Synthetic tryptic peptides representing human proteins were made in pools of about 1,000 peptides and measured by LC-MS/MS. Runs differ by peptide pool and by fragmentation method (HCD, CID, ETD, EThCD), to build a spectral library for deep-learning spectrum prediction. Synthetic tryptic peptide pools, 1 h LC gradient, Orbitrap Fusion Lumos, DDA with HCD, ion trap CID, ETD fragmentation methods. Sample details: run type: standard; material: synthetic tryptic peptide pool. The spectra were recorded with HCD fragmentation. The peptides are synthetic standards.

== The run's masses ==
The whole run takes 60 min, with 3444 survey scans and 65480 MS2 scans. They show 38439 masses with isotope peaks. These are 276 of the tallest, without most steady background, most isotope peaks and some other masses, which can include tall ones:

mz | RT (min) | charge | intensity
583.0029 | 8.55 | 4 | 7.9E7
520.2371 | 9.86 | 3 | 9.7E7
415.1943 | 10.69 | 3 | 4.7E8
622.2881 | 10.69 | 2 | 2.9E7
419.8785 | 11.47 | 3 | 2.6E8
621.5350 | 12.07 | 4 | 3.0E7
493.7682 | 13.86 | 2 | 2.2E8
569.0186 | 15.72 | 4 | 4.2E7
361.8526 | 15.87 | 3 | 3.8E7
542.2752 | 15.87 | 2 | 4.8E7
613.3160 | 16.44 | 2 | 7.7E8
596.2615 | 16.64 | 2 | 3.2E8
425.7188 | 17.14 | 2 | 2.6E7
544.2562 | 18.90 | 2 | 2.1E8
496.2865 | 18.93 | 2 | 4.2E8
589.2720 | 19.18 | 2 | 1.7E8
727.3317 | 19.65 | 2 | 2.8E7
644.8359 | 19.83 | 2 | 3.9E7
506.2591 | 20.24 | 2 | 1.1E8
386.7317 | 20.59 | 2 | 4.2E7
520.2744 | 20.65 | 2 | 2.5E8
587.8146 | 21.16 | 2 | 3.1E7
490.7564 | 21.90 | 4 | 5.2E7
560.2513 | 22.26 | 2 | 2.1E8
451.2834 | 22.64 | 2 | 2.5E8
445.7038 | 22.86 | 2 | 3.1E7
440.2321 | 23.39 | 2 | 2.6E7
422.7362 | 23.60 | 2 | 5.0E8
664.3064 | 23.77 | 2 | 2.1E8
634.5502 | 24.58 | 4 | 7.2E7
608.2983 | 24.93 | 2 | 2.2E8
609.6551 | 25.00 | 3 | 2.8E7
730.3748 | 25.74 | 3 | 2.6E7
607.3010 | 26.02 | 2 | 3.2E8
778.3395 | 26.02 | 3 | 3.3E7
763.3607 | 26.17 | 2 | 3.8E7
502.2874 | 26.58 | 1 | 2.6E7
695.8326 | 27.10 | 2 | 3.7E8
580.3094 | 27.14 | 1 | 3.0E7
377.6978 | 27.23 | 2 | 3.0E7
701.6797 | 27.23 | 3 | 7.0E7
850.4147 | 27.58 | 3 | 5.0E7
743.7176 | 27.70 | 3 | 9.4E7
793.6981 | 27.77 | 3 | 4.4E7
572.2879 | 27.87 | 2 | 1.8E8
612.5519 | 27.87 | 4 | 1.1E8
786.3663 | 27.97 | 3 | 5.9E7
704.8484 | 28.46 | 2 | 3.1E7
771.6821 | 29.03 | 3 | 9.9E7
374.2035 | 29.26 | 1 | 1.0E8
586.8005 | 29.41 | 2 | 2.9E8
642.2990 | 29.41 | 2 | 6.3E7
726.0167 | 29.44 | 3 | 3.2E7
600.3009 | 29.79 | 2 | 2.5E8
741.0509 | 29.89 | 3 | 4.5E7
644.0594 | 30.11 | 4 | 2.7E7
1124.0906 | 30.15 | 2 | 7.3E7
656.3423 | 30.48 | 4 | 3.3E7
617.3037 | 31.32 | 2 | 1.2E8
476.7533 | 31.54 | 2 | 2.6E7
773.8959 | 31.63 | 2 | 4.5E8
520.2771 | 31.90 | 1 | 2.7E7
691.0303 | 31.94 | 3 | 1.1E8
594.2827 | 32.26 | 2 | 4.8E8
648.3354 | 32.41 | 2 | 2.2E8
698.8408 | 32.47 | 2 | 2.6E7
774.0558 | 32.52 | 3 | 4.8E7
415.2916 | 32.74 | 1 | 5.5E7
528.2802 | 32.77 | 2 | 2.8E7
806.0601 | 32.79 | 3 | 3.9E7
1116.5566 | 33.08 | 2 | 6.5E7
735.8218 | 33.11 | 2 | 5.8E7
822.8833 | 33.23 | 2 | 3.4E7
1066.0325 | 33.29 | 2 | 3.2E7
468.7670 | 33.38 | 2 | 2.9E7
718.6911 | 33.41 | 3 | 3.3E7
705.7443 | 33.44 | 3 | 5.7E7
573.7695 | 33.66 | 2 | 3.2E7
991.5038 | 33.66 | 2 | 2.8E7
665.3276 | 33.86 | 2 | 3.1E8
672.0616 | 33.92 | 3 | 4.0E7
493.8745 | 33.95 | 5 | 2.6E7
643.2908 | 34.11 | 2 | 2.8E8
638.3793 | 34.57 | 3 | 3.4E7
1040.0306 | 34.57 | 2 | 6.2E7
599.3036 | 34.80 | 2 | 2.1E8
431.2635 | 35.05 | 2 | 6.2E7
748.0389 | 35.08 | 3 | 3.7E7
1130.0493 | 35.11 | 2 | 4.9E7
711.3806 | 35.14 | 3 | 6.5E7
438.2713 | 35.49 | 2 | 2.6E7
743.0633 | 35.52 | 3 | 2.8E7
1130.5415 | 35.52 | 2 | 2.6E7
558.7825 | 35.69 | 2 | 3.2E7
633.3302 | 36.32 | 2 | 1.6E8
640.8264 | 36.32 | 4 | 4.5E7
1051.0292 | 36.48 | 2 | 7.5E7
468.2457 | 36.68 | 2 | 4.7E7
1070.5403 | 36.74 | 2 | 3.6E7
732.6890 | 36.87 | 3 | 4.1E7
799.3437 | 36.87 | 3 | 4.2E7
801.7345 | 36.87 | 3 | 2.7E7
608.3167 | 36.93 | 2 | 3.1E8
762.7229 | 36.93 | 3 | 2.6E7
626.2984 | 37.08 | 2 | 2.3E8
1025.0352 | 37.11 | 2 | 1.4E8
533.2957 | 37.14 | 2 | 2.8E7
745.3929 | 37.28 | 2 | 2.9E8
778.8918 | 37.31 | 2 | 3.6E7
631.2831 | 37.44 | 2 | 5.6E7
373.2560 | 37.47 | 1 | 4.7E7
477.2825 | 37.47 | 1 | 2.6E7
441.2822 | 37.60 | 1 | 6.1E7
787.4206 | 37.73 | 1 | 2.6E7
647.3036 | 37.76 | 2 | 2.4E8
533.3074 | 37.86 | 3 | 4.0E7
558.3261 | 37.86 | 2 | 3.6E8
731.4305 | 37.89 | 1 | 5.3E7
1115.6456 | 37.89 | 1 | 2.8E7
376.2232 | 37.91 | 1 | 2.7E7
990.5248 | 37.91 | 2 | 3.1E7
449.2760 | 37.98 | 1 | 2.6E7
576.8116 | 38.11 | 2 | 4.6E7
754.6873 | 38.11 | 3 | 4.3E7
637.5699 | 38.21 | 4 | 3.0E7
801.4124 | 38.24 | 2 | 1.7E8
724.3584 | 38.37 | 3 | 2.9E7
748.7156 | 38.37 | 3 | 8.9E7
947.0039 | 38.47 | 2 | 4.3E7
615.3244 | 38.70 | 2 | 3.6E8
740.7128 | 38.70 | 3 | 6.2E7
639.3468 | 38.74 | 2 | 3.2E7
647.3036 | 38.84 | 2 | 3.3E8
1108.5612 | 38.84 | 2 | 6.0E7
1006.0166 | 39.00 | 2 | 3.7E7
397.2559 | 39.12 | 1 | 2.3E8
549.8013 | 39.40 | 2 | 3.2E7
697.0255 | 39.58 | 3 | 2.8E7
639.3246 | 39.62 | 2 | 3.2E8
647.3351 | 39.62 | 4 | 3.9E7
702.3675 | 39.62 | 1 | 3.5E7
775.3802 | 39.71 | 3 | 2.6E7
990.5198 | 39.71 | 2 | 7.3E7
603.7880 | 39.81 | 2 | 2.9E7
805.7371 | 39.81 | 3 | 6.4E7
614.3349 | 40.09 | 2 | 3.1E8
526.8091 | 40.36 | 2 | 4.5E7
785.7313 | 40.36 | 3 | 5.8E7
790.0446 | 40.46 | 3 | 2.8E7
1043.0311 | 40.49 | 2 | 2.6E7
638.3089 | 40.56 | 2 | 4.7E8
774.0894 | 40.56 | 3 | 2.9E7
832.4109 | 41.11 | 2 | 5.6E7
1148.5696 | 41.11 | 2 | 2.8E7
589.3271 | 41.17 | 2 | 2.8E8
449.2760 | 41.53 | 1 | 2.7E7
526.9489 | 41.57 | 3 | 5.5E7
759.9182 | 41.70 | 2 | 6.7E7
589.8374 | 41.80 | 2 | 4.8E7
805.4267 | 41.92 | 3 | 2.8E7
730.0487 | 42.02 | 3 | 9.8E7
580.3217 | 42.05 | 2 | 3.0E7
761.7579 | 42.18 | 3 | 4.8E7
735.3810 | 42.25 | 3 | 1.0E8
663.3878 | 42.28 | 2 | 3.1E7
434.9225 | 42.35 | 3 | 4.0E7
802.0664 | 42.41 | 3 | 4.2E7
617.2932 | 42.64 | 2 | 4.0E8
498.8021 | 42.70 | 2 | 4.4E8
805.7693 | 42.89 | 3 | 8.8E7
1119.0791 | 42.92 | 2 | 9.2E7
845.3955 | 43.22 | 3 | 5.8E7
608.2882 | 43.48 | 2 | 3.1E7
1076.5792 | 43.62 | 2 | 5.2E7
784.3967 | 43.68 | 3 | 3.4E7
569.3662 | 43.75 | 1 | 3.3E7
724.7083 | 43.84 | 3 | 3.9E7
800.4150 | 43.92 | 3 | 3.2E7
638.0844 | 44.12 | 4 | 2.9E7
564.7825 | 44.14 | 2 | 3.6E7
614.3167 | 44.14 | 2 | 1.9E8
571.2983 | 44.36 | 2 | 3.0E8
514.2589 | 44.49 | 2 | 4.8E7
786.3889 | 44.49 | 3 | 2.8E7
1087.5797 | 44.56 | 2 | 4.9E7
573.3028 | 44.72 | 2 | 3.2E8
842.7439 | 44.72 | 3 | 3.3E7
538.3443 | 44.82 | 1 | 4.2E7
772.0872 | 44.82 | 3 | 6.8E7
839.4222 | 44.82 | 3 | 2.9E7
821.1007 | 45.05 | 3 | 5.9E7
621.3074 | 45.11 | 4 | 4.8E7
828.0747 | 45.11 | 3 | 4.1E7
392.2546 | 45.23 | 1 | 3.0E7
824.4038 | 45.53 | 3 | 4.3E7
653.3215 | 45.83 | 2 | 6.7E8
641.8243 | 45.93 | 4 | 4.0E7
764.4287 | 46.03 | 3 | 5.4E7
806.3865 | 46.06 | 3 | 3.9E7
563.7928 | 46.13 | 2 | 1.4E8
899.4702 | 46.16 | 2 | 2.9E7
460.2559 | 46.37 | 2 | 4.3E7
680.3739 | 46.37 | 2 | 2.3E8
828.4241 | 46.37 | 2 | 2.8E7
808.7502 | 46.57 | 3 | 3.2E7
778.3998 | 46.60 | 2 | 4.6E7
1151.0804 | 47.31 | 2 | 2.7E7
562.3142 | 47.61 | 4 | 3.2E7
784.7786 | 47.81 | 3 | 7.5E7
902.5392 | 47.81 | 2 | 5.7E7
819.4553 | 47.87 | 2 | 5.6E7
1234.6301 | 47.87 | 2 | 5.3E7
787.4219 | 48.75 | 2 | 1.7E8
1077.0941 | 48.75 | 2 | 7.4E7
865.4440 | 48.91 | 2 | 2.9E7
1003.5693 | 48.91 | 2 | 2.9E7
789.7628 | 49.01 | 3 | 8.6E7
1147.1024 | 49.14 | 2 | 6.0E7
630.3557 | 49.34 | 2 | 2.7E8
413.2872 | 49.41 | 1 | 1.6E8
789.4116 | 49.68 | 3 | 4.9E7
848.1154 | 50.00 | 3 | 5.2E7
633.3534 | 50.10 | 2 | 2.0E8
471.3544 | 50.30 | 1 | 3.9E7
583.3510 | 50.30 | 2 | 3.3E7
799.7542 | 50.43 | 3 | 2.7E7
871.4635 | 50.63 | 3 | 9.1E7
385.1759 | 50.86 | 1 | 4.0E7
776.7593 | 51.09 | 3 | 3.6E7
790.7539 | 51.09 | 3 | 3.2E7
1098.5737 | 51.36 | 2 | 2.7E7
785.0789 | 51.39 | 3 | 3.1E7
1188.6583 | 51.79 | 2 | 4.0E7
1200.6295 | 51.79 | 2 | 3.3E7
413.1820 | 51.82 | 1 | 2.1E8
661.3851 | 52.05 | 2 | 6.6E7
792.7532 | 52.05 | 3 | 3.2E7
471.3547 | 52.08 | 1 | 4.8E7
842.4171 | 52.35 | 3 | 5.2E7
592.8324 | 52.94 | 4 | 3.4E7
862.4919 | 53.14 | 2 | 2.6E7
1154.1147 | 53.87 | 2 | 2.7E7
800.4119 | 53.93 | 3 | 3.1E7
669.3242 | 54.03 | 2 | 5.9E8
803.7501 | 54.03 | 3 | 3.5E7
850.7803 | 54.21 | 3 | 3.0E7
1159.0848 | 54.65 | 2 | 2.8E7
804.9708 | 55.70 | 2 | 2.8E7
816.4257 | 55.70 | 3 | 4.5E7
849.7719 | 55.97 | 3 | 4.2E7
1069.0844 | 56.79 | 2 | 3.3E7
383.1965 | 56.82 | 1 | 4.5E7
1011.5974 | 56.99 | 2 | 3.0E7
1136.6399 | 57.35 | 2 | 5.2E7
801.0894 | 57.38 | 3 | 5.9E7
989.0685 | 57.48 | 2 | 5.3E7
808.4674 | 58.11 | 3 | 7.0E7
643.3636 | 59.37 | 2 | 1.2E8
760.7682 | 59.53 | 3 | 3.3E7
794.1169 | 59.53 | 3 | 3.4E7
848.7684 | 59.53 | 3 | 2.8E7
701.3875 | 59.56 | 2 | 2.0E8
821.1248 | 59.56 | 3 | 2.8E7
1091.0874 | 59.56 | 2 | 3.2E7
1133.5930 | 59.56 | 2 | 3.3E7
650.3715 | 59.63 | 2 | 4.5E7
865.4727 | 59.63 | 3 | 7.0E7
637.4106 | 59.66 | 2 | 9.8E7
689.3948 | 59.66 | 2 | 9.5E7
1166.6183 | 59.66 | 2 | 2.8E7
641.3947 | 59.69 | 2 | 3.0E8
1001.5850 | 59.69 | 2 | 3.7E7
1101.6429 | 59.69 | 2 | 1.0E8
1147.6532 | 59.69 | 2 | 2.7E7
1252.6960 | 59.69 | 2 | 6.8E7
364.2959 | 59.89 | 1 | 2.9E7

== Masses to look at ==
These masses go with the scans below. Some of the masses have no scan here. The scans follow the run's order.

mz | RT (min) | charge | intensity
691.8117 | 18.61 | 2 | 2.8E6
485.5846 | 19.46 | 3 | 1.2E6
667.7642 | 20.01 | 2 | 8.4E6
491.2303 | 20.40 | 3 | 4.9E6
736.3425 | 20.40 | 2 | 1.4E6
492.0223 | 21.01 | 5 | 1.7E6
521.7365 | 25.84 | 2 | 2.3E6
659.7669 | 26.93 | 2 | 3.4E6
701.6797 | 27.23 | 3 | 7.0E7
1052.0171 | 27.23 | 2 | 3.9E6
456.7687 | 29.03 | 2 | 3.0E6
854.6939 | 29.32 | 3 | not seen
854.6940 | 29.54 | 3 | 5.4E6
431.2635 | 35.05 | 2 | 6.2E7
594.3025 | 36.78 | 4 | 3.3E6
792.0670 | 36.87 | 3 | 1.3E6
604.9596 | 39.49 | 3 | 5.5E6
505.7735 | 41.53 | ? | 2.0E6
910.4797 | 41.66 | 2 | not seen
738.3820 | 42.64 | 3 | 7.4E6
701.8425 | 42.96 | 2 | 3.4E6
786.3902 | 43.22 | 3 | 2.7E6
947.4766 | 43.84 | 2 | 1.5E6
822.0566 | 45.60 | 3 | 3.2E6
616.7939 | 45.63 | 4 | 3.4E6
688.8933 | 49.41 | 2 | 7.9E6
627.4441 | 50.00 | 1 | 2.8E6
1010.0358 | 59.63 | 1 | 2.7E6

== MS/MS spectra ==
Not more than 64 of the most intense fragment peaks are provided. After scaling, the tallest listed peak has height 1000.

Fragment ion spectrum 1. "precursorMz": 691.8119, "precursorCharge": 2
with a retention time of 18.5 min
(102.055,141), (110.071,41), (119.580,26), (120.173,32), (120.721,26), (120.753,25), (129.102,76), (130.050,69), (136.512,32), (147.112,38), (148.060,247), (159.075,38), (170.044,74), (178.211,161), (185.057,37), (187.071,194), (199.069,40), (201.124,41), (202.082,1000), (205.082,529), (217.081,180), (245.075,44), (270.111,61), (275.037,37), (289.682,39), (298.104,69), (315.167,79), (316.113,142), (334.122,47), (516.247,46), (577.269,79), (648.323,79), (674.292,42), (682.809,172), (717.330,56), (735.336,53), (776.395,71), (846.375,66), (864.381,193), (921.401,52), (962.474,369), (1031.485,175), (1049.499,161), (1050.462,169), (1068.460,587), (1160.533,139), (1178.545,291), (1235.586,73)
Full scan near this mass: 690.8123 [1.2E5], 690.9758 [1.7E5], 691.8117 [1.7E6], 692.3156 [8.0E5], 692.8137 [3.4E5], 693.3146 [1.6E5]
Candidates, best first: {"SNLPVHQDASEGE": "99%"}
Interpreted peaks:
202.082,b2
1068.460,y10
205.082,y2
962.474,b9
1178.545,b11
148.060,y1
187.071,y2-H2O
217.081,int. SE
1031.485,b10-H2O
682.809,parent-H2O(2+)
1050.462,y10-H2O
1049.499,b10
316.113,y3-H2O
102.055,Imm-E
1160.533,b11-H2O
315.167,b3
577.269,int. PVHQD
776.395,b7
130.050,y1-H2O
334.122,y3
516.247,b10-H2O(2+)
110.071,Imm-H
199.069,int. SE-H2O
159.075,int. AS
185.057,b2-NH3

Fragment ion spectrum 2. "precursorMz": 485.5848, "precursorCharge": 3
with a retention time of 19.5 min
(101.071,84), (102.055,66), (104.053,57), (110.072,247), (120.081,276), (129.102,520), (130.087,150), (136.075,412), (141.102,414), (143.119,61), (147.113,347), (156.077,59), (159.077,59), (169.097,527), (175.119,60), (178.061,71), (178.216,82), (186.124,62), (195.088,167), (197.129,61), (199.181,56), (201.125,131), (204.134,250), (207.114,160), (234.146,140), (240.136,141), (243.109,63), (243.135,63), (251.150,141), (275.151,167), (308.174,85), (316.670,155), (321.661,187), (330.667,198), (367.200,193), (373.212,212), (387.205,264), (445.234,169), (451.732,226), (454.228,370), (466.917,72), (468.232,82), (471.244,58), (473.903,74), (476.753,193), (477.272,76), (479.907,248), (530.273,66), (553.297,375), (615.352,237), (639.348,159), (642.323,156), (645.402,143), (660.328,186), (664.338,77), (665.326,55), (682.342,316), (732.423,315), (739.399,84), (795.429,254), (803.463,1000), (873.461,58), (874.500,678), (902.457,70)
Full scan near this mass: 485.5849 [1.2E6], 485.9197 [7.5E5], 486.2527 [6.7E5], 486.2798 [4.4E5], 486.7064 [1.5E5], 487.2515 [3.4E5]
Candidates, best first: {"GHLHSQLEVSYGK": "99%"}
Interpreted peaks:
129.102,y1-H2O
136.075,Imm-Y
553.297,y5
454.228,y4
147.113,y1
682.342,y6
387.205,b7(2+)
795.429,y7
204.134,y2
479.907,parent-NH3(3+)
110.072,Imm-H
451.732,b8(2+)
330.667,b6(2+)
367.200,y3
321.661,b6-H2O(2+)
660.328,b6
445.234,b4
195.088,b2
642.323,b6-H2O
130.087,y1-NH3
251.150,int. HL
308.174,b3
101.071,Imm-Q
664.338,y6-H2O
902.457,b8
102.055,Imm-E
243.135,int. LE
186.124,y2-H2O
665.326,y6-NH3

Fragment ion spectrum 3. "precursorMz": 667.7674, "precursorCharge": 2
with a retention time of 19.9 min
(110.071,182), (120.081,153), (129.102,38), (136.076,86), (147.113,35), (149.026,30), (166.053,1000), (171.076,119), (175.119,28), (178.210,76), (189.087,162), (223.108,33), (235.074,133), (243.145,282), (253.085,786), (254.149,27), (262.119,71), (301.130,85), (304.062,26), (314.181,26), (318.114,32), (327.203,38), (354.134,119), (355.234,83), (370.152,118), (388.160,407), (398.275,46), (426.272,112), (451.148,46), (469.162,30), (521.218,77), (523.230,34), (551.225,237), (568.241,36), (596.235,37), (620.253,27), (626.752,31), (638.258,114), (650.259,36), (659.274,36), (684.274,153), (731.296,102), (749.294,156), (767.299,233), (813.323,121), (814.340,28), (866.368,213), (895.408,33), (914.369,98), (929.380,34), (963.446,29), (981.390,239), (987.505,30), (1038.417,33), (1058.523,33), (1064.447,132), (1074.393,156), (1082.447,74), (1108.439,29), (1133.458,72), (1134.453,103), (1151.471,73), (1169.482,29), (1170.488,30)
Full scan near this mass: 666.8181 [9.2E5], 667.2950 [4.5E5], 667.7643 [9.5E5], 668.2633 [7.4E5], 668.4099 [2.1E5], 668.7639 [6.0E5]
Candidates, best first: {"SYHYSEVDTSM[+15.9949]": "99%"}
Interpreted peaks:
166.053,y1
253.085,y2
388.160,b3
981.390,b8
551.225,b4
767.299,b6
866.368,b7
110.071,Imm-H
189.087,y2-CH4SO
749.294,b6-H2O
235.074,y2-H2O
1064.447,b9-H2O
354.134,y3
370.152,b3-H2O
638.258,b5
136.076,Imm-Y
301.130,int. YH
1082.447,b9
1151.471,b10-H2O
451.148,y4-H2O
523.230,a4
223.108,a2
1170.488,b10 13C
469.162,y4
1169.482,b10
620.253,b5-H2O

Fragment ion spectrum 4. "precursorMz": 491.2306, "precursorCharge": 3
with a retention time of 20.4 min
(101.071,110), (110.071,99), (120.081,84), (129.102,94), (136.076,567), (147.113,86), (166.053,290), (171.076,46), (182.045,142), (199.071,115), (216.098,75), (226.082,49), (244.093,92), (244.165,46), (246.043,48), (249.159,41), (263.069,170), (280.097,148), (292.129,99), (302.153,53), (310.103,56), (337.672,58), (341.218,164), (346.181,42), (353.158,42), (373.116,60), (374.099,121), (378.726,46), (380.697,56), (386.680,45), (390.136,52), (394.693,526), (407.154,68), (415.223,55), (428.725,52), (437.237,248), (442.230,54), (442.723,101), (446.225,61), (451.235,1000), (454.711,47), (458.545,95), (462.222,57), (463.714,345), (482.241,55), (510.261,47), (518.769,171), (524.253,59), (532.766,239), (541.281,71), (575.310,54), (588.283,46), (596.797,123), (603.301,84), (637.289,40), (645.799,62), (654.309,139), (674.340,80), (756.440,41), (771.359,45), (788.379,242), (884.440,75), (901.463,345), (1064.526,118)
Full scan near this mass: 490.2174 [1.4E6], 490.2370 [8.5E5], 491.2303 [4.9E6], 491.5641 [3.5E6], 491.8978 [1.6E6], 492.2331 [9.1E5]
Candidates, best first: {"TNHHLANLYQNM[+15.9949]": "99%"}
Interpreted peaks:
451.235,b8(2+)
136.076,Imm-Y
394.693,b7(2+)
901.463,b8
166.053,y1
788.379,b7
532.766,b9(2+)
263.069,y2-NH3
280.097,y2
596.797,b10(2+)
1064.526,b9
199.071,b2-NH3
101.071,Imm-Q
442.723,b8-NH3(2+)
292.129,int. YQ
110.071,Imm-H
603.301,b5
674.340,b6
216.098,b2
884.440,b8-NH3
524.253,b9-NH3(2+)
337.672,b6(2+)
575.310,a5
442.230,b8-H2O(2+)
302.153,b5(2+)
588.283,b10-NH3(2+)
771.359,b7-NH3
353.158,b3

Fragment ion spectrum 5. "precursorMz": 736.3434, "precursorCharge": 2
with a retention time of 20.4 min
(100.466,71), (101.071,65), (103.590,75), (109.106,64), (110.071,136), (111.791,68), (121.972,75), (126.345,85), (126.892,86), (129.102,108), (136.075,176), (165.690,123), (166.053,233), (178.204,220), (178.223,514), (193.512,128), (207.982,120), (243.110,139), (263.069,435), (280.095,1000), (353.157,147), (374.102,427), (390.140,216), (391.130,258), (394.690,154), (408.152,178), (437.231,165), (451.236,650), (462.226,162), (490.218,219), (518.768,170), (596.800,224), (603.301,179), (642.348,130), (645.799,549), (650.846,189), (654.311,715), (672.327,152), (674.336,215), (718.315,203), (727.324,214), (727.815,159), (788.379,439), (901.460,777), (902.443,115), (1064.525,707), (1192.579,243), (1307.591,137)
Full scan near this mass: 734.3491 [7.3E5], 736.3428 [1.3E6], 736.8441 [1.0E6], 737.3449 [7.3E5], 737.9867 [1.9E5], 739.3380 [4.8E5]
The same neutral mass as scan 4, in a different charge state and at about the same time. Shared peaks include that scan's b7, b7(2+), b8, b8(2+), b9, b10(2+), y1 and y2.
Candidates, best first: {"TNHHLANLYQNM[+15.9949]": "99%"}
Interpreted peaks:
280.095,y2
901.460,b8
1064.525,b9
451.236,b8(2+)
788.379,b7
263.069,y2-NH3
391.130,y3-NH3
1192.579,b10
166.053,y1
596.800,b10(2+)
490.218,b4
390.140,y3-H2O
674.336,b6
727.324,parent-H2O(2+)
603.301,b5
408.152,y3
136.075,Imm-Y
462.226,a4
727.815,parent-NH3(2+)
394.690,b7(2+)
353.157,b3
243.110,int. QN
110.071,Imm-H
101.071,Imm-Q

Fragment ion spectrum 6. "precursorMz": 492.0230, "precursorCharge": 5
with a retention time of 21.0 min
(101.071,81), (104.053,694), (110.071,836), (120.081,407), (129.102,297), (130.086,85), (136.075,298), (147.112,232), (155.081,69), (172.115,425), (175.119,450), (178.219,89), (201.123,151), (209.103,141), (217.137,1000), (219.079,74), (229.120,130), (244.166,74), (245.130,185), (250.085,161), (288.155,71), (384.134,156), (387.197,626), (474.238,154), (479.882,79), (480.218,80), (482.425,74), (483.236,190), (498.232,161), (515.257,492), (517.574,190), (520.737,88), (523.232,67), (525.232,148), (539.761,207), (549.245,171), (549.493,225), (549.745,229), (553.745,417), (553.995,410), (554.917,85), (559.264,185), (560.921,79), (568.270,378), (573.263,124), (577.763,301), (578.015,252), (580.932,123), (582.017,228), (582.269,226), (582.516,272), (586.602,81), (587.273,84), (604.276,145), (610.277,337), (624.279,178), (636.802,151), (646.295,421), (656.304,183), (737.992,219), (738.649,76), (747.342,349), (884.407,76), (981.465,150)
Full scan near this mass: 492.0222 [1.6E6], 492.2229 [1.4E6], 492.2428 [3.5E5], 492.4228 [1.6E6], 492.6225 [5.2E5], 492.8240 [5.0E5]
Candidates, best first: {"MIDMHAHYNAHGPPHTMQPDR": "99%"}
Interpreted peaks:
217.137,a2
110.071,Imm-H
104.053,Imm-M
387.197,y3
515.257,y4
175.119,y1
646.295,y5
568.270,y10(2+)
747.342,y6
610.277,y16(3+)
136.075,Imm-Y
737.992,y19(3+)
539.761,y9(2+)
559.264,y10-H2O(2+)
245.130,b2
498.232,y4-NH3
384.134,int. DMH
636.802,y11(2+)
201.123,int. ID-CO
981.465,y8
604.276,b16(3+)
209.103,int. HA
229.120,int. ID
586.602,y15(3+)
101.071,Imm-Q
884.407,y7
155.081,int. GP

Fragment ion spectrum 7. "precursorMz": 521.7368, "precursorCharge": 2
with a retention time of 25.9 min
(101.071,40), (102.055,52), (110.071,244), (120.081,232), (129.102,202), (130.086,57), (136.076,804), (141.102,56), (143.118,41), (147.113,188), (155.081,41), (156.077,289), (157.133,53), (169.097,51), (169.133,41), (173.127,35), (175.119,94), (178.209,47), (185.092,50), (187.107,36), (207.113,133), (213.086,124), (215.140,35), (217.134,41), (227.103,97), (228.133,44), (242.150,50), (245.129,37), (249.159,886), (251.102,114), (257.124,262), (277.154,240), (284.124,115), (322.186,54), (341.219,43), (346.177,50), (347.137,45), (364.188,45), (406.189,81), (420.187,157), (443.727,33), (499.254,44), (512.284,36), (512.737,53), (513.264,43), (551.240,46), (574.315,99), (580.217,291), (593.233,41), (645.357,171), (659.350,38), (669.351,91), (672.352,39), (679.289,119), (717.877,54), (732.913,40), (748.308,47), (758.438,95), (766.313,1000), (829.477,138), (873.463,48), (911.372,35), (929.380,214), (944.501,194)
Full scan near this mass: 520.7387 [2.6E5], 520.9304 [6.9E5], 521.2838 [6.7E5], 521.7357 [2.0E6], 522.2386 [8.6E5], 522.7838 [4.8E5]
Candidates, best first: {"LYSVC[+57.0215]YTH": "99%"}
Interpreted peaks:
766.313,y6
249.159,a2
136.076,Imm-Y
580.217,y4
156.077,y1
257.124,y2
110.071,Imm-H
277.154,b2
929.380,y7
420.187,y3
679.289,y5
251.102,int. YS
169.097,int. SV-H2O
346.177,b3-H2O
748.308,y6-H2O
364.188,b3
347.137,int. SVC[+57.0215]
187.107,int. SV
911.372,y7-H2O

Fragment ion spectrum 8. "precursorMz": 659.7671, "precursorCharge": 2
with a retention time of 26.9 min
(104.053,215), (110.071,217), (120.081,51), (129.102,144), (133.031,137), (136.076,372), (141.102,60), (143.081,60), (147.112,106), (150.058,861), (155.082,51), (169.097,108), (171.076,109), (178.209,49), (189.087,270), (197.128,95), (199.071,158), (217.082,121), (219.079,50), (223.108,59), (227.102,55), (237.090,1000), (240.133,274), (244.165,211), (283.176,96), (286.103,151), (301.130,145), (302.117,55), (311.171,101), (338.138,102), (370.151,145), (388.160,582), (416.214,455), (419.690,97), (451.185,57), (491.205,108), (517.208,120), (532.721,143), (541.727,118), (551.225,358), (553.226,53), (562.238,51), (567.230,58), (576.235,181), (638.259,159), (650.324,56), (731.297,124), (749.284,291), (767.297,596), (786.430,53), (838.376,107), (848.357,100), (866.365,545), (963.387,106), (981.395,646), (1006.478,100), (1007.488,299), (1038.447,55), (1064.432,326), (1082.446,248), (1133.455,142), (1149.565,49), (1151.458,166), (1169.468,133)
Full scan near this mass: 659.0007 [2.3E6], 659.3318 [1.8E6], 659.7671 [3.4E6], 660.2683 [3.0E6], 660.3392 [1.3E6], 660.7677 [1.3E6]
Relative to scan 3, the neutral mass is about 16.00 Da lighter. The peaks in common include scan 3's b3, b4, b5, b6, b7, b8, b9 and b10. Moved by the same mass: scan 3's y1 to 150.058, y2 to 237.090, y3 to 338.138.
Candidates, best first: {"SYHYSEVDTSM": "99%"}
Interpreted peaks:
237.090,y2
150.058,y1
981.395,b8
767.297,b6
388.160,b3
866.365,b7
136.076,Imm-Y
551.225,b4
1064.432,b9-H2O
749.284,b6-H2O
189.087,int. TS
1082.446,b9
110.071,Imm-H
104.053,Imm-M
576.235,b10-H2O(2+)
1151.458,b10-H2O
638.259,b5
199.071,int. SE-H2O
370.151,b3-H2O
301.130,int. YH
532.721,b9-H2O(2+)
1169.468,b10
217.082,int. SE
517.208,int. HYSE
541.727,b9(2+)
171.076,int. TS-H2O
491.205,b8(2+)
838.376,a7
963.387,b8-H2O
338.138,y3
848.357,b7-H2O
223.108,a2
219.079,y2-H2O

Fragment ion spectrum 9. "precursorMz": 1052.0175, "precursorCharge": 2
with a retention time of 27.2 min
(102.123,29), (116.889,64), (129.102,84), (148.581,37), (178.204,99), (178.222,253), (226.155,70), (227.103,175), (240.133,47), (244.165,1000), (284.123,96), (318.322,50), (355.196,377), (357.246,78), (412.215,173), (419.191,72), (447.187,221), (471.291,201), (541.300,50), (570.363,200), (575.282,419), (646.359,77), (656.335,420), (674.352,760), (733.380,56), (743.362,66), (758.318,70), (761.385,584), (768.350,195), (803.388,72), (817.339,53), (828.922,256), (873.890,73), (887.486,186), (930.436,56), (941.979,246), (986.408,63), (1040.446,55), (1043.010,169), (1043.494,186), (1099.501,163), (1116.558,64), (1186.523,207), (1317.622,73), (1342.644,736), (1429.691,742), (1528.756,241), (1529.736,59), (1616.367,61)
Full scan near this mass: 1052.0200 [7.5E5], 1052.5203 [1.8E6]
Candidates, best first: {"YGPEKVSPENDTSEVNLPK": "99%"}
Interpreted peaks:
244.165,y2
674.352,b6
1429.691,y13
1342.644,y12
761.385,b7
656.335,b6-H2O
575.282,b5
355.196,int. PEK
828.922,y15(2+)
941.979,y17(2+)
1528.756,y14
447.187,b4
471.291,y4
570.363,y5
1043.494,parent-NH3(2+)
887.486,y8
227.103,int. PE
412.215,int. GPEK
1043.010,parent-H2O(2+)
284.123,int. GPE
129.102,y1-H2O
357.246,y3
646.359,a6
873.890,b16(2+)
1317.622,b12
419.191,a4
226.155,y2-H2O
758.318,b14-H2O(2+)
743.362,b7-H2O
1116.558,y10
1529.736,y14 13C
733.380,a7
930.436,b17(2+)
541.300,int. PEKVS

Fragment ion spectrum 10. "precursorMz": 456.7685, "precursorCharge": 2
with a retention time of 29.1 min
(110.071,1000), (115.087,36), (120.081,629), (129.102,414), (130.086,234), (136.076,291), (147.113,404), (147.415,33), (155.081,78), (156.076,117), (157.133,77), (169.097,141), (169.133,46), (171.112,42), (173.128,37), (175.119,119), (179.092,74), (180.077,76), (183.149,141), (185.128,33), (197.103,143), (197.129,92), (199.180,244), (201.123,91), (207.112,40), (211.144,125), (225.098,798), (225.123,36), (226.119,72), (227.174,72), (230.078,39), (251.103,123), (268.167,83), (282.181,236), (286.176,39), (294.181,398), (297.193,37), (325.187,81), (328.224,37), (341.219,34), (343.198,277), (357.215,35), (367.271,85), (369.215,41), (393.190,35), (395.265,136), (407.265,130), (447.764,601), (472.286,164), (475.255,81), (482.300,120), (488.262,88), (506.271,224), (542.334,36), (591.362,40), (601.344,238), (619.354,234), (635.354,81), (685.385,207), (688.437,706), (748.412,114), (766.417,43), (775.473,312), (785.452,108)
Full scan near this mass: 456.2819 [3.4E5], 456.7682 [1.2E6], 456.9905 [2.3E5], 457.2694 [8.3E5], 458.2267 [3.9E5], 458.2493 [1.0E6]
Candidates, best first: {"HSPALLFK": "99%"}
Interpreted peaks:
110.071,Imm-H
225.098,b2
688.437,y6
120.081,Imm-F
447.764,parent-H2O(2+)
129.102,y1-H2O
147.113,y1
294.181,y2
775.473,y7
199.180,int. LL-CO
601.344,b6-H2O
282.181,int. PAL
130.086,y1-NH3
619.354,b6
506.271,b5
169.097,int. PA
395.265,int. PALL
407.265,y3
748.412,b7-H2O
488.262,b5-H2O
157.133,int. AL-CO
227.174,int. LL
766.417,b7
369.215,int. SPAL
591.362,a6
542.334,int. PALLF
393.190,b4
185.128,int. AL

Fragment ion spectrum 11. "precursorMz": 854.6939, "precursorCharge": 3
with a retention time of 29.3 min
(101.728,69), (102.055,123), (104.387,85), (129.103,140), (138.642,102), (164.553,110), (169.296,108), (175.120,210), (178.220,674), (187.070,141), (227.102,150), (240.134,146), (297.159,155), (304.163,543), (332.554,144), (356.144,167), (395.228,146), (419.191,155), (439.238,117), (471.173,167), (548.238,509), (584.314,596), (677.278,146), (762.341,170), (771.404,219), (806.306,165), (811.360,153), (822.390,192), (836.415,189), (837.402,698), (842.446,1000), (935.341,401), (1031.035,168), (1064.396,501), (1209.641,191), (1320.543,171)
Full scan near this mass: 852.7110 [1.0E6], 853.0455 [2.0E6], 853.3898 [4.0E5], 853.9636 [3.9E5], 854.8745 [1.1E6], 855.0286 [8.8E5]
Candidates, best first: {"KVIDEWAPEEDGEEEEEEDER": "99%"}
Interpreted peaks:
842.446,b7
304.163,y2
548.238,y4
1064.396,y8
771.404,b6
175.120,y1
356.144,int. PEE
471.173,int. PEED
806.306,y6
419.191,y3
227.102,int. PE
677.278,y5
187.070,int. GE
102.055,Imm-E

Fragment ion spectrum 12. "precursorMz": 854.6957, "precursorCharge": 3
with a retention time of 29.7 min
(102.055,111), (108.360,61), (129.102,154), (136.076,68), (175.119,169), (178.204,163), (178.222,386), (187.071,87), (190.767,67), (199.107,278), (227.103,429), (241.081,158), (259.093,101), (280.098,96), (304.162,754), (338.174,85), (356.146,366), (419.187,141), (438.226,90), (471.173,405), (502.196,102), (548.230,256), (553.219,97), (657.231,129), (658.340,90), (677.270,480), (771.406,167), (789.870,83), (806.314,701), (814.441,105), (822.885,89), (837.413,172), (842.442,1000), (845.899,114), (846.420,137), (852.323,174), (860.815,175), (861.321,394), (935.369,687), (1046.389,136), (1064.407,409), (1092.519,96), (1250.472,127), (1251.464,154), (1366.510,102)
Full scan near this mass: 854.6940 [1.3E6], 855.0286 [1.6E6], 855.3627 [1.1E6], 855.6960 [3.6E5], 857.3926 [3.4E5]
The same precursor as scan 11 and at about the same time. Shared peaks include scan 11's b7, y1, y2, y3, y4, y5, y6 and y8.
Candidates, best first: {"KVIDEWAPEEDGEEEEEEDER": "99%"}
Interpreted peaks:
842.442,b7
304.162,y2
806.314,y6
935.369,y7
677.270,y5
227.103,int. PE
1064.407,y8
471.173,int. PEED
356.146,int. PEE
199.107,int. PE-CO
548.230,y4
860.815,y14(2+)
852.323,y14-NH3(2+)
175.119,y1
771.406,b6
241.081,int. EE-H2O
1251.464,y10 13C
419.187,y3
1046.389,y8-H2O
657.231,int. PEEDGE
1250.472,y10
102.055,Imm-E
814.441,a7
502.196,int. DEWA
259.093,int. EE
187.071,int. GE

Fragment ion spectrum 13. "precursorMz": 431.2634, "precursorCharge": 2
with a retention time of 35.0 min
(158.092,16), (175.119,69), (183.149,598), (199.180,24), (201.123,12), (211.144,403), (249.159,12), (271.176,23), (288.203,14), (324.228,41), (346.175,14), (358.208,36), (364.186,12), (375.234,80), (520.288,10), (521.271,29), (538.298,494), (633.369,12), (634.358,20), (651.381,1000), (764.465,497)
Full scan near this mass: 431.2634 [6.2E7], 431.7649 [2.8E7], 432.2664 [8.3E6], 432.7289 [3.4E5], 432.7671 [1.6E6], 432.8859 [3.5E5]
Candidates, best first: {"PLIYSLR": "50%", "PIIYSLR": "20%", "PILYSLR": "10%", "PLLYSLR": "10%"}
Interpreted peaks (top candidate):
651.381,y5
183.149,a2
764.465,y6
538.298,y4
211.144,b2
375.234,y3
175.119,y1
324.228,b3
358.208,y3-NH3
521.271,y4-NH3
271.176,y2-NH3
634.358,y5-NH3
158.092,y1-NH3
288.203,y2
346.175,int. IYS-H2O
201.123,int. SL
364.186,int. IYS
633.369,y5-H2O
520.288,y4-H2O

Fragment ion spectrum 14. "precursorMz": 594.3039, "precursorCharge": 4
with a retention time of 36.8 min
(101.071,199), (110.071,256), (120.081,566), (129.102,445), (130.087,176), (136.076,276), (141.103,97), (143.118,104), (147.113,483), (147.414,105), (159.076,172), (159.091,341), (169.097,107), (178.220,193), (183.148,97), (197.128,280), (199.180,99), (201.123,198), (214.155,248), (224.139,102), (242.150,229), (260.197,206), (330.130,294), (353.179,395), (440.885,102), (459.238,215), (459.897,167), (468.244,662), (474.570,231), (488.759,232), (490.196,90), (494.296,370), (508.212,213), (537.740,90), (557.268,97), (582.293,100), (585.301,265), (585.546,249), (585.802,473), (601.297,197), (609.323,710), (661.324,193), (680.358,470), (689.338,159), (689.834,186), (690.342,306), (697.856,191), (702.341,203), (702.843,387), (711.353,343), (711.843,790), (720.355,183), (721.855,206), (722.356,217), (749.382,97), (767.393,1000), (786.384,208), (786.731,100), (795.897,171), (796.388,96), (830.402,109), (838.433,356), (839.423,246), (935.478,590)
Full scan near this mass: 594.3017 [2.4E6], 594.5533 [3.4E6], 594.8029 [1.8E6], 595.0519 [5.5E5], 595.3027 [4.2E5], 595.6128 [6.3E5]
Candidates, best first: {"QLQFTKWPDHGTPASADSFIK": "99%"}
Interpreted peaks:
767.393,y7
711.843,b12-NH3(2+)
609.323,y5
468.244,y9(2+)
935.478,y9
120.081,Imm-F
147.113,y1
680.358,y6
129.102,y1-H2O
353.179,b3-NH3
494.296,y4
838.433,y8
711.353,b12-H2O(2+)
159.091,Imm-W
110.071,Imm-H
214.155,a2
839.423,y8 13C
242.150,b2
722.356,y14(2+) 13C
459.238,y9-H2O(2+)
508.212,int. PDHGT
260.197,y2
721.855,y14(2+)
101.071,a1
601.297,b5-NH3
661.324,b11-NH3(2+)
720.355,b12(2+)
130.087,y1-NH3
159.076,int. GT
169.097,int. PA
224.139,b2-H2O
141.103,int. PA-CO
749.382,y20(3+)

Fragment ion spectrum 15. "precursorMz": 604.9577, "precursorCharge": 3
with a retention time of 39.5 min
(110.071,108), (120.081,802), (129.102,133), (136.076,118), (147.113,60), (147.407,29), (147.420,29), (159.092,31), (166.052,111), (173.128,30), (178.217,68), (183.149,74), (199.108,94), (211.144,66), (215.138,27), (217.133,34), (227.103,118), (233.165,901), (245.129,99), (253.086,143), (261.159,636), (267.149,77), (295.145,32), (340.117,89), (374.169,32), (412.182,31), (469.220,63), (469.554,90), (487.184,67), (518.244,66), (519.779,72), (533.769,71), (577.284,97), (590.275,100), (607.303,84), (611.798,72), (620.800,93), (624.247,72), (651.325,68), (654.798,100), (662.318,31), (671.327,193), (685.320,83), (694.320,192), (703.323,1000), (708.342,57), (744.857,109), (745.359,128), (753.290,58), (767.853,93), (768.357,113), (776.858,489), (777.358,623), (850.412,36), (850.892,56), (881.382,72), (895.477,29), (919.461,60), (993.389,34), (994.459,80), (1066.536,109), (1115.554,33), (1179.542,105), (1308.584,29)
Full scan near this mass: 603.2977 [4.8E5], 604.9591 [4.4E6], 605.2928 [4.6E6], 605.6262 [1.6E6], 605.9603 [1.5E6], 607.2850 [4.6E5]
Candidates, best first: {"LFFPEGGALKEHFSSM[+15.9949]": "99%"}
Interpreted peaks:
703.323,y13(2+)
233.165,a2
120.081,Imm-F
261.159,b2
777.358,y14(2+) 13C
776.858,y14(2+)
671.327,y13-CH4SO(2+)
694.320,y13-H2O(2+)
253.086,y2
745.359,y14-CH4SO(2+) 13C
227.103,int. PE
768.357,y14-H2O(2+) 13C
166.052,y1
744.857,y14-CH4SO(2+)
110.071,Imm-H
1179.542,y11
590.275,y11(2+)
654.798,y12(2+)
245.129,int. FP
199.108,int. PE-CO
767.853,y14-H2O(2+)
469.554,y13(3+) 13C
340.117,y3
994.459,y8
267.149,int. FF-CO
624.247,y5
881.382,y7
487.184,y4
518.244,y14(3+)
469.220,y13(3+)
753.290,y6
217.133,int. FP-CO
1115.554,y11-CH4SO
295.145,int. FF
374.169,int. FPE
412.182,int. PEGGA
1308.584,y12

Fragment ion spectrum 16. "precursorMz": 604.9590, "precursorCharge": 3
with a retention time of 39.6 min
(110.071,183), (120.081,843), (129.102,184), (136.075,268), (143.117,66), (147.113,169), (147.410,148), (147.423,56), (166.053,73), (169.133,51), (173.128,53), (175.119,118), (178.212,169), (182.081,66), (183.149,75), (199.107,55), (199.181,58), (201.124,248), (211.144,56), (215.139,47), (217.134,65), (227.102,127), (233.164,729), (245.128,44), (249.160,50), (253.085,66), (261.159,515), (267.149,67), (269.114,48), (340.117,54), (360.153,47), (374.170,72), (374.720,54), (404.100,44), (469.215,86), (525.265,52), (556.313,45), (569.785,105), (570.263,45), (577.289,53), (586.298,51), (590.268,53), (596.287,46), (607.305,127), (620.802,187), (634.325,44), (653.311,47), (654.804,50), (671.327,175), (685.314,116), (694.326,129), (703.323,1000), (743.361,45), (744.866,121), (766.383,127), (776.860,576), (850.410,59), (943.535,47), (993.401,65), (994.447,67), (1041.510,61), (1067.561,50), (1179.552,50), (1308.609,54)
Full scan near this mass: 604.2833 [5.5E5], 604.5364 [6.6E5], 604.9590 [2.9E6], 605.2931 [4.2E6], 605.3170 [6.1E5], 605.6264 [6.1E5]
The same precursor as scan 15 and at about the same time. The peaks in common include scan 15's y8, y11, y11(2+), y12, y12(2+), y13(2+), y13(3+) and y14(2+).
Candidates, best first: {"LFFPEGGALKEHFSSM[+15.9949]": "99%"}
Interpreted peaks:
703.323,y13(2+)
120.081,Imm-F
233.164,a2
776.860,y14(2+)
261.159,b2
110.071,Imm-H
671.327,y13-CH4SO(2+)
694.326,y13-H2O(2+)
227.102,int. PE
744.866,y14-CH4SO(2+)
469.215,y13(3+)
166.053,y1
374.170,int. FPE
994.447,y8
253.085,y2
217.134,int. FP-CO
850.410,y15(2+)
199.107,int. PE-CO
1308.609,y12
340.117,y3
590.268,y11(2+)
525.265,int. PEGGAL
586.298,b11-H2O(2+)
654.804,y12(2+)
1179.552,y11
245.128,int. FP
634.325,b5

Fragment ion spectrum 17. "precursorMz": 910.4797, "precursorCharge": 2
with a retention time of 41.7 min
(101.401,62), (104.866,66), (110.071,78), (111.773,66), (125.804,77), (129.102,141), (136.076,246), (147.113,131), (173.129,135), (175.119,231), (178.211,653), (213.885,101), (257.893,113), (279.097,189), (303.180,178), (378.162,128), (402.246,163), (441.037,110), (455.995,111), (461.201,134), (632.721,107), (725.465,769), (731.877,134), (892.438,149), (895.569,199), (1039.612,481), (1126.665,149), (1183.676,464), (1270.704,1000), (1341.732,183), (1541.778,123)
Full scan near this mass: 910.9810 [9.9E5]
Candidates, best first: {"YDVTASGSGSGLPLLVQR": "99%"}
Interpreted peaks:
1270.704,y13
725.465,y6
1039.612,y10
1183.676,y12
136.076,Imm-Y
175.119,y1
895.569,y8
279.097,b2
1341.732,y14
303.180,y2
402.246,y3
1126.665,y11
461.201,b4-H2O
378.162,b3

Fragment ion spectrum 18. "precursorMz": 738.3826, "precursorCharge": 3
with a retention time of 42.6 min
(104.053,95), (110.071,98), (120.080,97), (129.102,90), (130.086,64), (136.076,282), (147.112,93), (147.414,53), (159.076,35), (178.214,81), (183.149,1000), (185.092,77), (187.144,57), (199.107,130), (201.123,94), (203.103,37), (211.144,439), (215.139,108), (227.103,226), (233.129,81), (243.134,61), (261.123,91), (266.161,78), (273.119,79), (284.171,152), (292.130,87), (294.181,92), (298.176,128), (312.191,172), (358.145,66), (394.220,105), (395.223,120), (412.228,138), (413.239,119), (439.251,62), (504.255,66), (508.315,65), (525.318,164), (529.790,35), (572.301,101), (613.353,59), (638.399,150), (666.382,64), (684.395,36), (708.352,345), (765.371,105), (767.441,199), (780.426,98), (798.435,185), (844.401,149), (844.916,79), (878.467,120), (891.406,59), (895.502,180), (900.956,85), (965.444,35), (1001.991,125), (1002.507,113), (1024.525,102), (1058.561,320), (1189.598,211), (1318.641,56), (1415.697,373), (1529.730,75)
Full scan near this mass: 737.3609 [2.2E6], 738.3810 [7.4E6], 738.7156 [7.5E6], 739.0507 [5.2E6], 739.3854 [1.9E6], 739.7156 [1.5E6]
Candidates, best first: {"PITTLSANPEMYQELLQHK": "99%"}
Interpreted peaks:
183.149,a2
211.144,b2
1415.697,y11
708.352,y11(2+)
1058.561,y8
136.076,Imm-Y
227.103,int. PE
1189.598,y9
767.441,y6
798.435,b8
895.502,b9
312.191,b3
525.318,y4
284.171,y2
638.399,y5
844.401,y14(2+)
412.228,y3
199.107,int. PE-CO
1001.991,y17(2+)
395.223,b4-H2O
878.467,b9-NH3
413.239,b4
1002.507,y17(2+) 13C
215.139,int. IT
394.220,y3-H2O
765.371,y12(2+)
1024.525,b10
780.426,b8-H2O
110.071,Imm-H
104.053,Imm-M
201.123,int. LS
147.112,y1
294.181,b3-H2O
129.102,y1-H2O
292.130,int. YQ
900.956,y15(2+)
844.916,y14(2+) 13C
273.119,int. SAN
266.161,y2-H2O
185.092,int. TT-H2O
1529.730,y12
358.145,int. PEM
508.315,b5-H2O
130.086,y1-NH3
666.382,b7-H2O
439.251,y7-H2O(2+)
243.134,int. EL
613.353,b6
187.144,int. IT-CO
1318.641,b12
203.103,int. TT
684.395,b7
159.076,int. SA
529.790,y8(2+)

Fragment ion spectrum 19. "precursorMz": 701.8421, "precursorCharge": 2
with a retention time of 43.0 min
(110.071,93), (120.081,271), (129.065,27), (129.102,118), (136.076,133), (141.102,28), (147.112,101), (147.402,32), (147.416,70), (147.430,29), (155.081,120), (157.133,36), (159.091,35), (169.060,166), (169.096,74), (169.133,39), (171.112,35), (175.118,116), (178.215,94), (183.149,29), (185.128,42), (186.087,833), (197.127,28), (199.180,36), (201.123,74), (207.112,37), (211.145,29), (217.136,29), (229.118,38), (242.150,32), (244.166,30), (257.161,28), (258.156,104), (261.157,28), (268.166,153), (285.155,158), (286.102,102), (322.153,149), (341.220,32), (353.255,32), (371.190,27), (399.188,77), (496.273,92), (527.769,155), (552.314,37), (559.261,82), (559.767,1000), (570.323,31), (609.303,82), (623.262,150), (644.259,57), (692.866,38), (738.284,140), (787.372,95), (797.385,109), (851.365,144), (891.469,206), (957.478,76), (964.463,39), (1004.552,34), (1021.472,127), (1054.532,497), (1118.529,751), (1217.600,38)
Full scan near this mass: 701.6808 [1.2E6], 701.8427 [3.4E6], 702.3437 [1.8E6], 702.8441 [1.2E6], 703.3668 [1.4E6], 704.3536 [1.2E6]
Candidates, best first: {"GQVPGLLDWDM[+15.9949]R": "99%"}
Interpreted peaks:
559.767,y9(2+)
186.087,b2
1118.529,y9
1054.532,y9-CH4SO
169.060,b2-NH3
285.155,b3
527.769,y9-CH4SO(2+)
268.166,int. PGL
623.262,y4
322.153,y2
851.365,y6
738.284,y5
1021.472,y8
155.081,int. PG
175.118,y1
258.156,y2-CH4SO
787.372,y6-CH4SO
496.273,int. PGLLD
609.303,y10(2+)
559.261,y4-CH4SO
957.478,y8-CH4SO
201.123,int. LD-CO
964.463,y7
169.133,int. VP-CO
229.118,int. LD
1217.600,y10
552.314,b6
171.112,int. GL
159.091,Imm-W
257.161,a3
197.127,int. VP

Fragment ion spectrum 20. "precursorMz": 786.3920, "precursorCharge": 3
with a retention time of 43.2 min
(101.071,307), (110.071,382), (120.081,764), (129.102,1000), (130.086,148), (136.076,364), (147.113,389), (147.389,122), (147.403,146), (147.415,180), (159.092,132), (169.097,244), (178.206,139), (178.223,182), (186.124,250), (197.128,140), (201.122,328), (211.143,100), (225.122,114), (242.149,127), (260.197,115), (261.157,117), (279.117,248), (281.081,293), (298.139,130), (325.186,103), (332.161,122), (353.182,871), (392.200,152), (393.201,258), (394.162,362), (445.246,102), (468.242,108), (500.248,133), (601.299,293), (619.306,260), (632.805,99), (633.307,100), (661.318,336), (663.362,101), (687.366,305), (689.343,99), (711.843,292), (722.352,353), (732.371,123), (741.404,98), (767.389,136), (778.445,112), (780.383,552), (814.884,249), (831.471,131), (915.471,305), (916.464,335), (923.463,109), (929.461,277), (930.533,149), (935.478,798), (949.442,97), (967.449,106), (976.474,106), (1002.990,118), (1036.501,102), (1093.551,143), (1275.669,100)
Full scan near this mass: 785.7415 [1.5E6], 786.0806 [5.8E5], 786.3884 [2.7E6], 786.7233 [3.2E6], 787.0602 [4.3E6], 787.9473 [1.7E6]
Against scan 14, this peptide measures about 17.03 Da lighter. The peaks in common include scan 14's y1, y2, y7, y9 and y9(2+). Moved by the same mass, divided by the ion's charge: scan 14's b2 to 225.122, b12(2+) to 711.843.
Candidates, best first: {"[-17.0265]-QLQFTKWPDHGTPASADSFIK": "99%"}
Interpreted peaks:
129.102,y1-H2O
353.182,b3
935.478,y9
120.081,Imm-F
780.383,parent-H2O(3+)
147.113,y1
110.071,Imm-H
661.318,b11(2+)
916.464,b7 13C
101.071,Imm-Q
915.471,b7
601.299,b5
711.843,b12(2+)
929.461,y17(2+)
814.884,y15(2+)
169.097,int. PA
130.086,y1-NH3
1093.551,y11
197.128,a2
767.389,y7
500.248,b4
159.092,Imm-W
242.149,int. LQ
1002.990,y18(2+)
261.157,int. FI
260.197,y2
225.122,b2
468.242,y9(2+)
967.449,b18-NH3(2+)
325.186,a3
633.307,b10(2+) 13C
632.805,b10(2+)

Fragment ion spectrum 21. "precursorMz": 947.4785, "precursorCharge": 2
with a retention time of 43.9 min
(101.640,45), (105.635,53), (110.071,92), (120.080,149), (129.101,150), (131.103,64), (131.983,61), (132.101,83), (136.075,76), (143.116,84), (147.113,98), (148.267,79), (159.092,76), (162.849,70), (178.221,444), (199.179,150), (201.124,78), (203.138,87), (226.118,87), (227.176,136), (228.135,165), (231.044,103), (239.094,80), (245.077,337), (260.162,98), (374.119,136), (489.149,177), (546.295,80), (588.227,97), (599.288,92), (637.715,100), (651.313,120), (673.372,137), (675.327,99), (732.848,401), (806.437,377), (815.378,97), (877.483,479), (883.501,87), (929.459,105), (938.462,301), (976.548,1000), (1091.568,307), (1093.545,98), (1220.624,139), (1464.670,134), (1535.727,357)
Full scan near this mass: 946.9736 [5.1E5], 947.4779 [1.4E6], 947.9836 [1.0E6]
Candidates, best first: {"LLLEHEAAVDEEDAVGAL": "99%"}
Interpreted peaks:
976.548,b9
877.483,b8
732.848,b13(2+)
806.437,b7
1535.727,b14
245.077,int. DE
1091.568,b10
938.462,parent-H2O(2+)
489.149,int. DEED
228.135,int. AVG
199.179,a2
1220.624,b11
227.176,b2
374.119,int. DEE
1464.670,b13
675.327,b12(2+)
260.162,y3
110.071,Imm-H
203.138,y2
132.101,y1
546.295,b10(2+)

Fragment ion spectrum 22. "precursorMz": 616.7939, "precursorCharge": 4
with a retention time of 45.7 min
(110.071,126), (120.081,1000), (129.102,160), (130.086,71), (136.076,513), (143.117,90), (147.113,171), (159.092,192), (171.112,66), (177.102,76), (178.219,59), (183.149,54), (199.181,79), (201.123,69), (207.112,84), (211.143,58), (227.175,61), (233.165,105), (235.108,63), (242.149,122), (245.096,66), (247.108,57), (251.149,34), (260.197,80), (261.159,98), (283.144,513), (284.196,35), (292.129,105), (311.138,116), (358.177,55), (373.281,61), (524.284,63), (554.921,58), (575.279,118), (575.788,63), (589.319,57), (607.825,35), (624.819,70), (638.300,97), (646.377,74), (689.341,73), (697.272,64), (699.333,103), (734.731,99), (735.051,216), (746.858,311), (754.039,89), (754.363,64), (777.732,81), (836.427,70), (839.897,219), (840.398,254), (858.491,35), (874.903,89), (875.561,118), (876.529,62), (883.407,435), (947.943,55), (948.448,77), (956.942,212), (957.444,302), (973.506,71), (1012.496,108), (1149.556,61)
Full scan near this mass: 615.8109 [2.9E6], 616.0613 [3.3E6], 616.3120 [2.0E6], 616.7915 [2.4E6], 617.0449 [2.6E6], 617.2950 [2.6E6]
Candidates, best first: {"FYAGLFSWDEVHHNDASDLLK": "99%"}
Interpreted peaks:
120.081,Imm-F
136.076,Imm-Y
283.144,a2
883.407,y15(2+)
746.858,y13(2+)
957.444,y16(2+) 13C
840.398,y14(2+) 13C
839.897,y14(2+)
956.942,y16(2+)
159.092,Imm-W
147.113,y1
129.102,y1-H2O
110.071,Imm-H
242.149,int. AGL
575.279,y10(2+)
311.138,b2
1012.496,y9
233.165,int. LF-CO
292.129,int. YAG
261.159,int. LF
638.300,y16(3+)
143.117,int. GL-CO
874.903,y15-NH3(2+)
207.112,int. YA-CO
260.197,y2
199.181,int. LL-CO
948.448,y16-H2O(2+) 13C
646.377,y6
689.341,y12(2+)
130.086,y1-NH3
624.819,y11(2+)
171.112,int. GL
235.108,int. YA
575.788,y10(2+) 13C
373.281,y3
227.175,int. LL
1149.556,y10
947.943,y16-H2O(2+)

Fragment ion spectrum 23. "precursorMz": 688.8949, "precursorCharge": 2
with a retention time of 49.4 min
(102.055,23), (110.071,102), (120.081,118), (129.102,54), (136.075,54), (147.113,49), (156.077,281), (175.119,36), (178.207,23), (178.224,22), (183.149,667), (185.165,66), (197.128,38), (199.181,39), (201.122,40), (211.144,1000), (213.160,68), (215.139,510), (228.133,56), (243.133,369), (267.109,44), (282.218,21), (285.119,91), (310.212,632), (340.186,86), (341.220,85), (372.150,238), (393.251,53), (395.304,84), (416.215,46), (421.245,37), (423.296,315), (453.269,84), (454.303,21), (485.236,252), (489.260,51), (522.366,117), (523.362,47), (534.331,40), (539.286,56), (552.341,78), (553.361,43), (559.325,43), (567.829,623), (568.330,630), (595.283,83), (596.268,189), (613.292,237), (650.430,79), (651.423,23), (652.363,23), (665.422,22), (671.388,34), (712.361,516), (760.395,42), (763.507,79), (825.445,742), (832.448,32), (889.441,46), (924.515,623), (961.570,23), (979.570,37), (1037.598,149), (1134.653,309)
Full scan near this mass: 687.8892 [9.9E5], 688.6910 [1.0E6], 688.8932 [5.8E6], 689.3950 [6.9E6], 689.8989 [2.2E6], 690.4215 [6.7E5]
Candidates, best first: {"LEPLVLVQLSEH": "99%"}
Interpreted peaks:
211.144,int. PL
825.445,y7
183.149,int. PL-CO
310.212,int. PLV
568.330,y10(2+) 13C
924.515,y8
567.829,y10(2+)
712.361,y6
215.139,a2
243.133,b2
423.296,int. PLVL
1134.653,y10
156.077,y1
485.236,y4
372.150,y3
613.292,y5
596.268,y5-NH3
1037.598,y9
522.366,int. PLVLV
110.071,Imm-H
285.119,y2
340.186,b3
341.220,int. LVQ
453.269,b4
595.283,y5-H2O
650.430,int. PLVLVQ
552.341,b5
213.160,int. LV
185.165,int. LV-CO
228.133,int. VQ
523.362,int. PLVLV 13C
267.109,y2-H2O
534.331,b5-H2O
201.122,int. LS
102.055,Imm-E
651.423,int. PLVLVQ 13C
665.422,b6
454.303,int. LVQL

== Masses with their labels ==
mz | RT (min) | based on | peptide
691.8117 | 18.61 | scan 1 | SNLPVHQDASEGE
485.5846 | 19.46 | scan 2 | GHLHSQLEVSYGK
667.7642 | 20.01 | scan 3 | SYHYSEVDTSM[+15.9949]
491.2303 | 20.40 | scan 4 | TNHHLANLYQNM[+15.9949]
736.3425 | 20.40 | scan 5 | TNHHLANLYQNM[+15.9949]
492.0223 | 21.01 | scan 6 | MIDMHAHYNAHGPPHTMQPDR
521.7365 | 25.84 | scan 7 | LYSVC[+57.0215]YTH
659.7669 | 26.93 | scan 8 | SYHYSEVDTSM
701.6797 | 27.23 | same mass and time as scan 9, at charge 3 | YGPEKVSPENDTSEVNLPK
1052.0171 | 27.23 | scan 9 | YGPEKVSPENDTSEVNLPK
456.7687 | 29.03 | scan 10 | HSPALLFK
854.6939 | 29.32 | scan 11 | KVIDEWAPEEDGEEEEEEDER
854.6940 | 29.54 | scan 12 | KVIDEWAPEEDGEEEEEEDER
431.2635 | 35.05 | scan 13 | PLIYSLR (I or L uncertain)
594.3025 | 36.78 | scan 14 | QLQFTKWPDHGTPASADSFIK
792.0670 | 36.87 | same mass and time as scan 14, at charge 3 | QLQFTKWPDHGTPASADSFIK
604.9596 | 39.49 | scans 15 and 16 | LFFPEGGALKEHFSSM[+15.9949]
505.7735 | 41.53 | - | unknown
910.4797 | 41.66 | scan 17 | YDVTASGSGSGLPLLVQR
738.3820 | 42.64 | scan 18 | PITTLSANPEMYQELLQHK
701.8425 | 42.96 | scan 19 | GQVPGLLDWDM[+15.9949]R
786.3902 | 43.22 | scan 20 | [-17.0265]-QLQFTKWPDHGTPASADSFIK
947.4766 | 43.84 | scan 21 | LLLEHEAAVDEEDAVGAL
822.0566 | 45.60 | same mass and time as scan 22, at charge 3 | FYAGLFSWDEVHHNDASDLLK
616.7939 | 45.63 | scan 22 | FYAGLFSWDEVHHNDASDLLK
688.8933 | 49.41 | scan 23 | LEPLVLVQLSEH
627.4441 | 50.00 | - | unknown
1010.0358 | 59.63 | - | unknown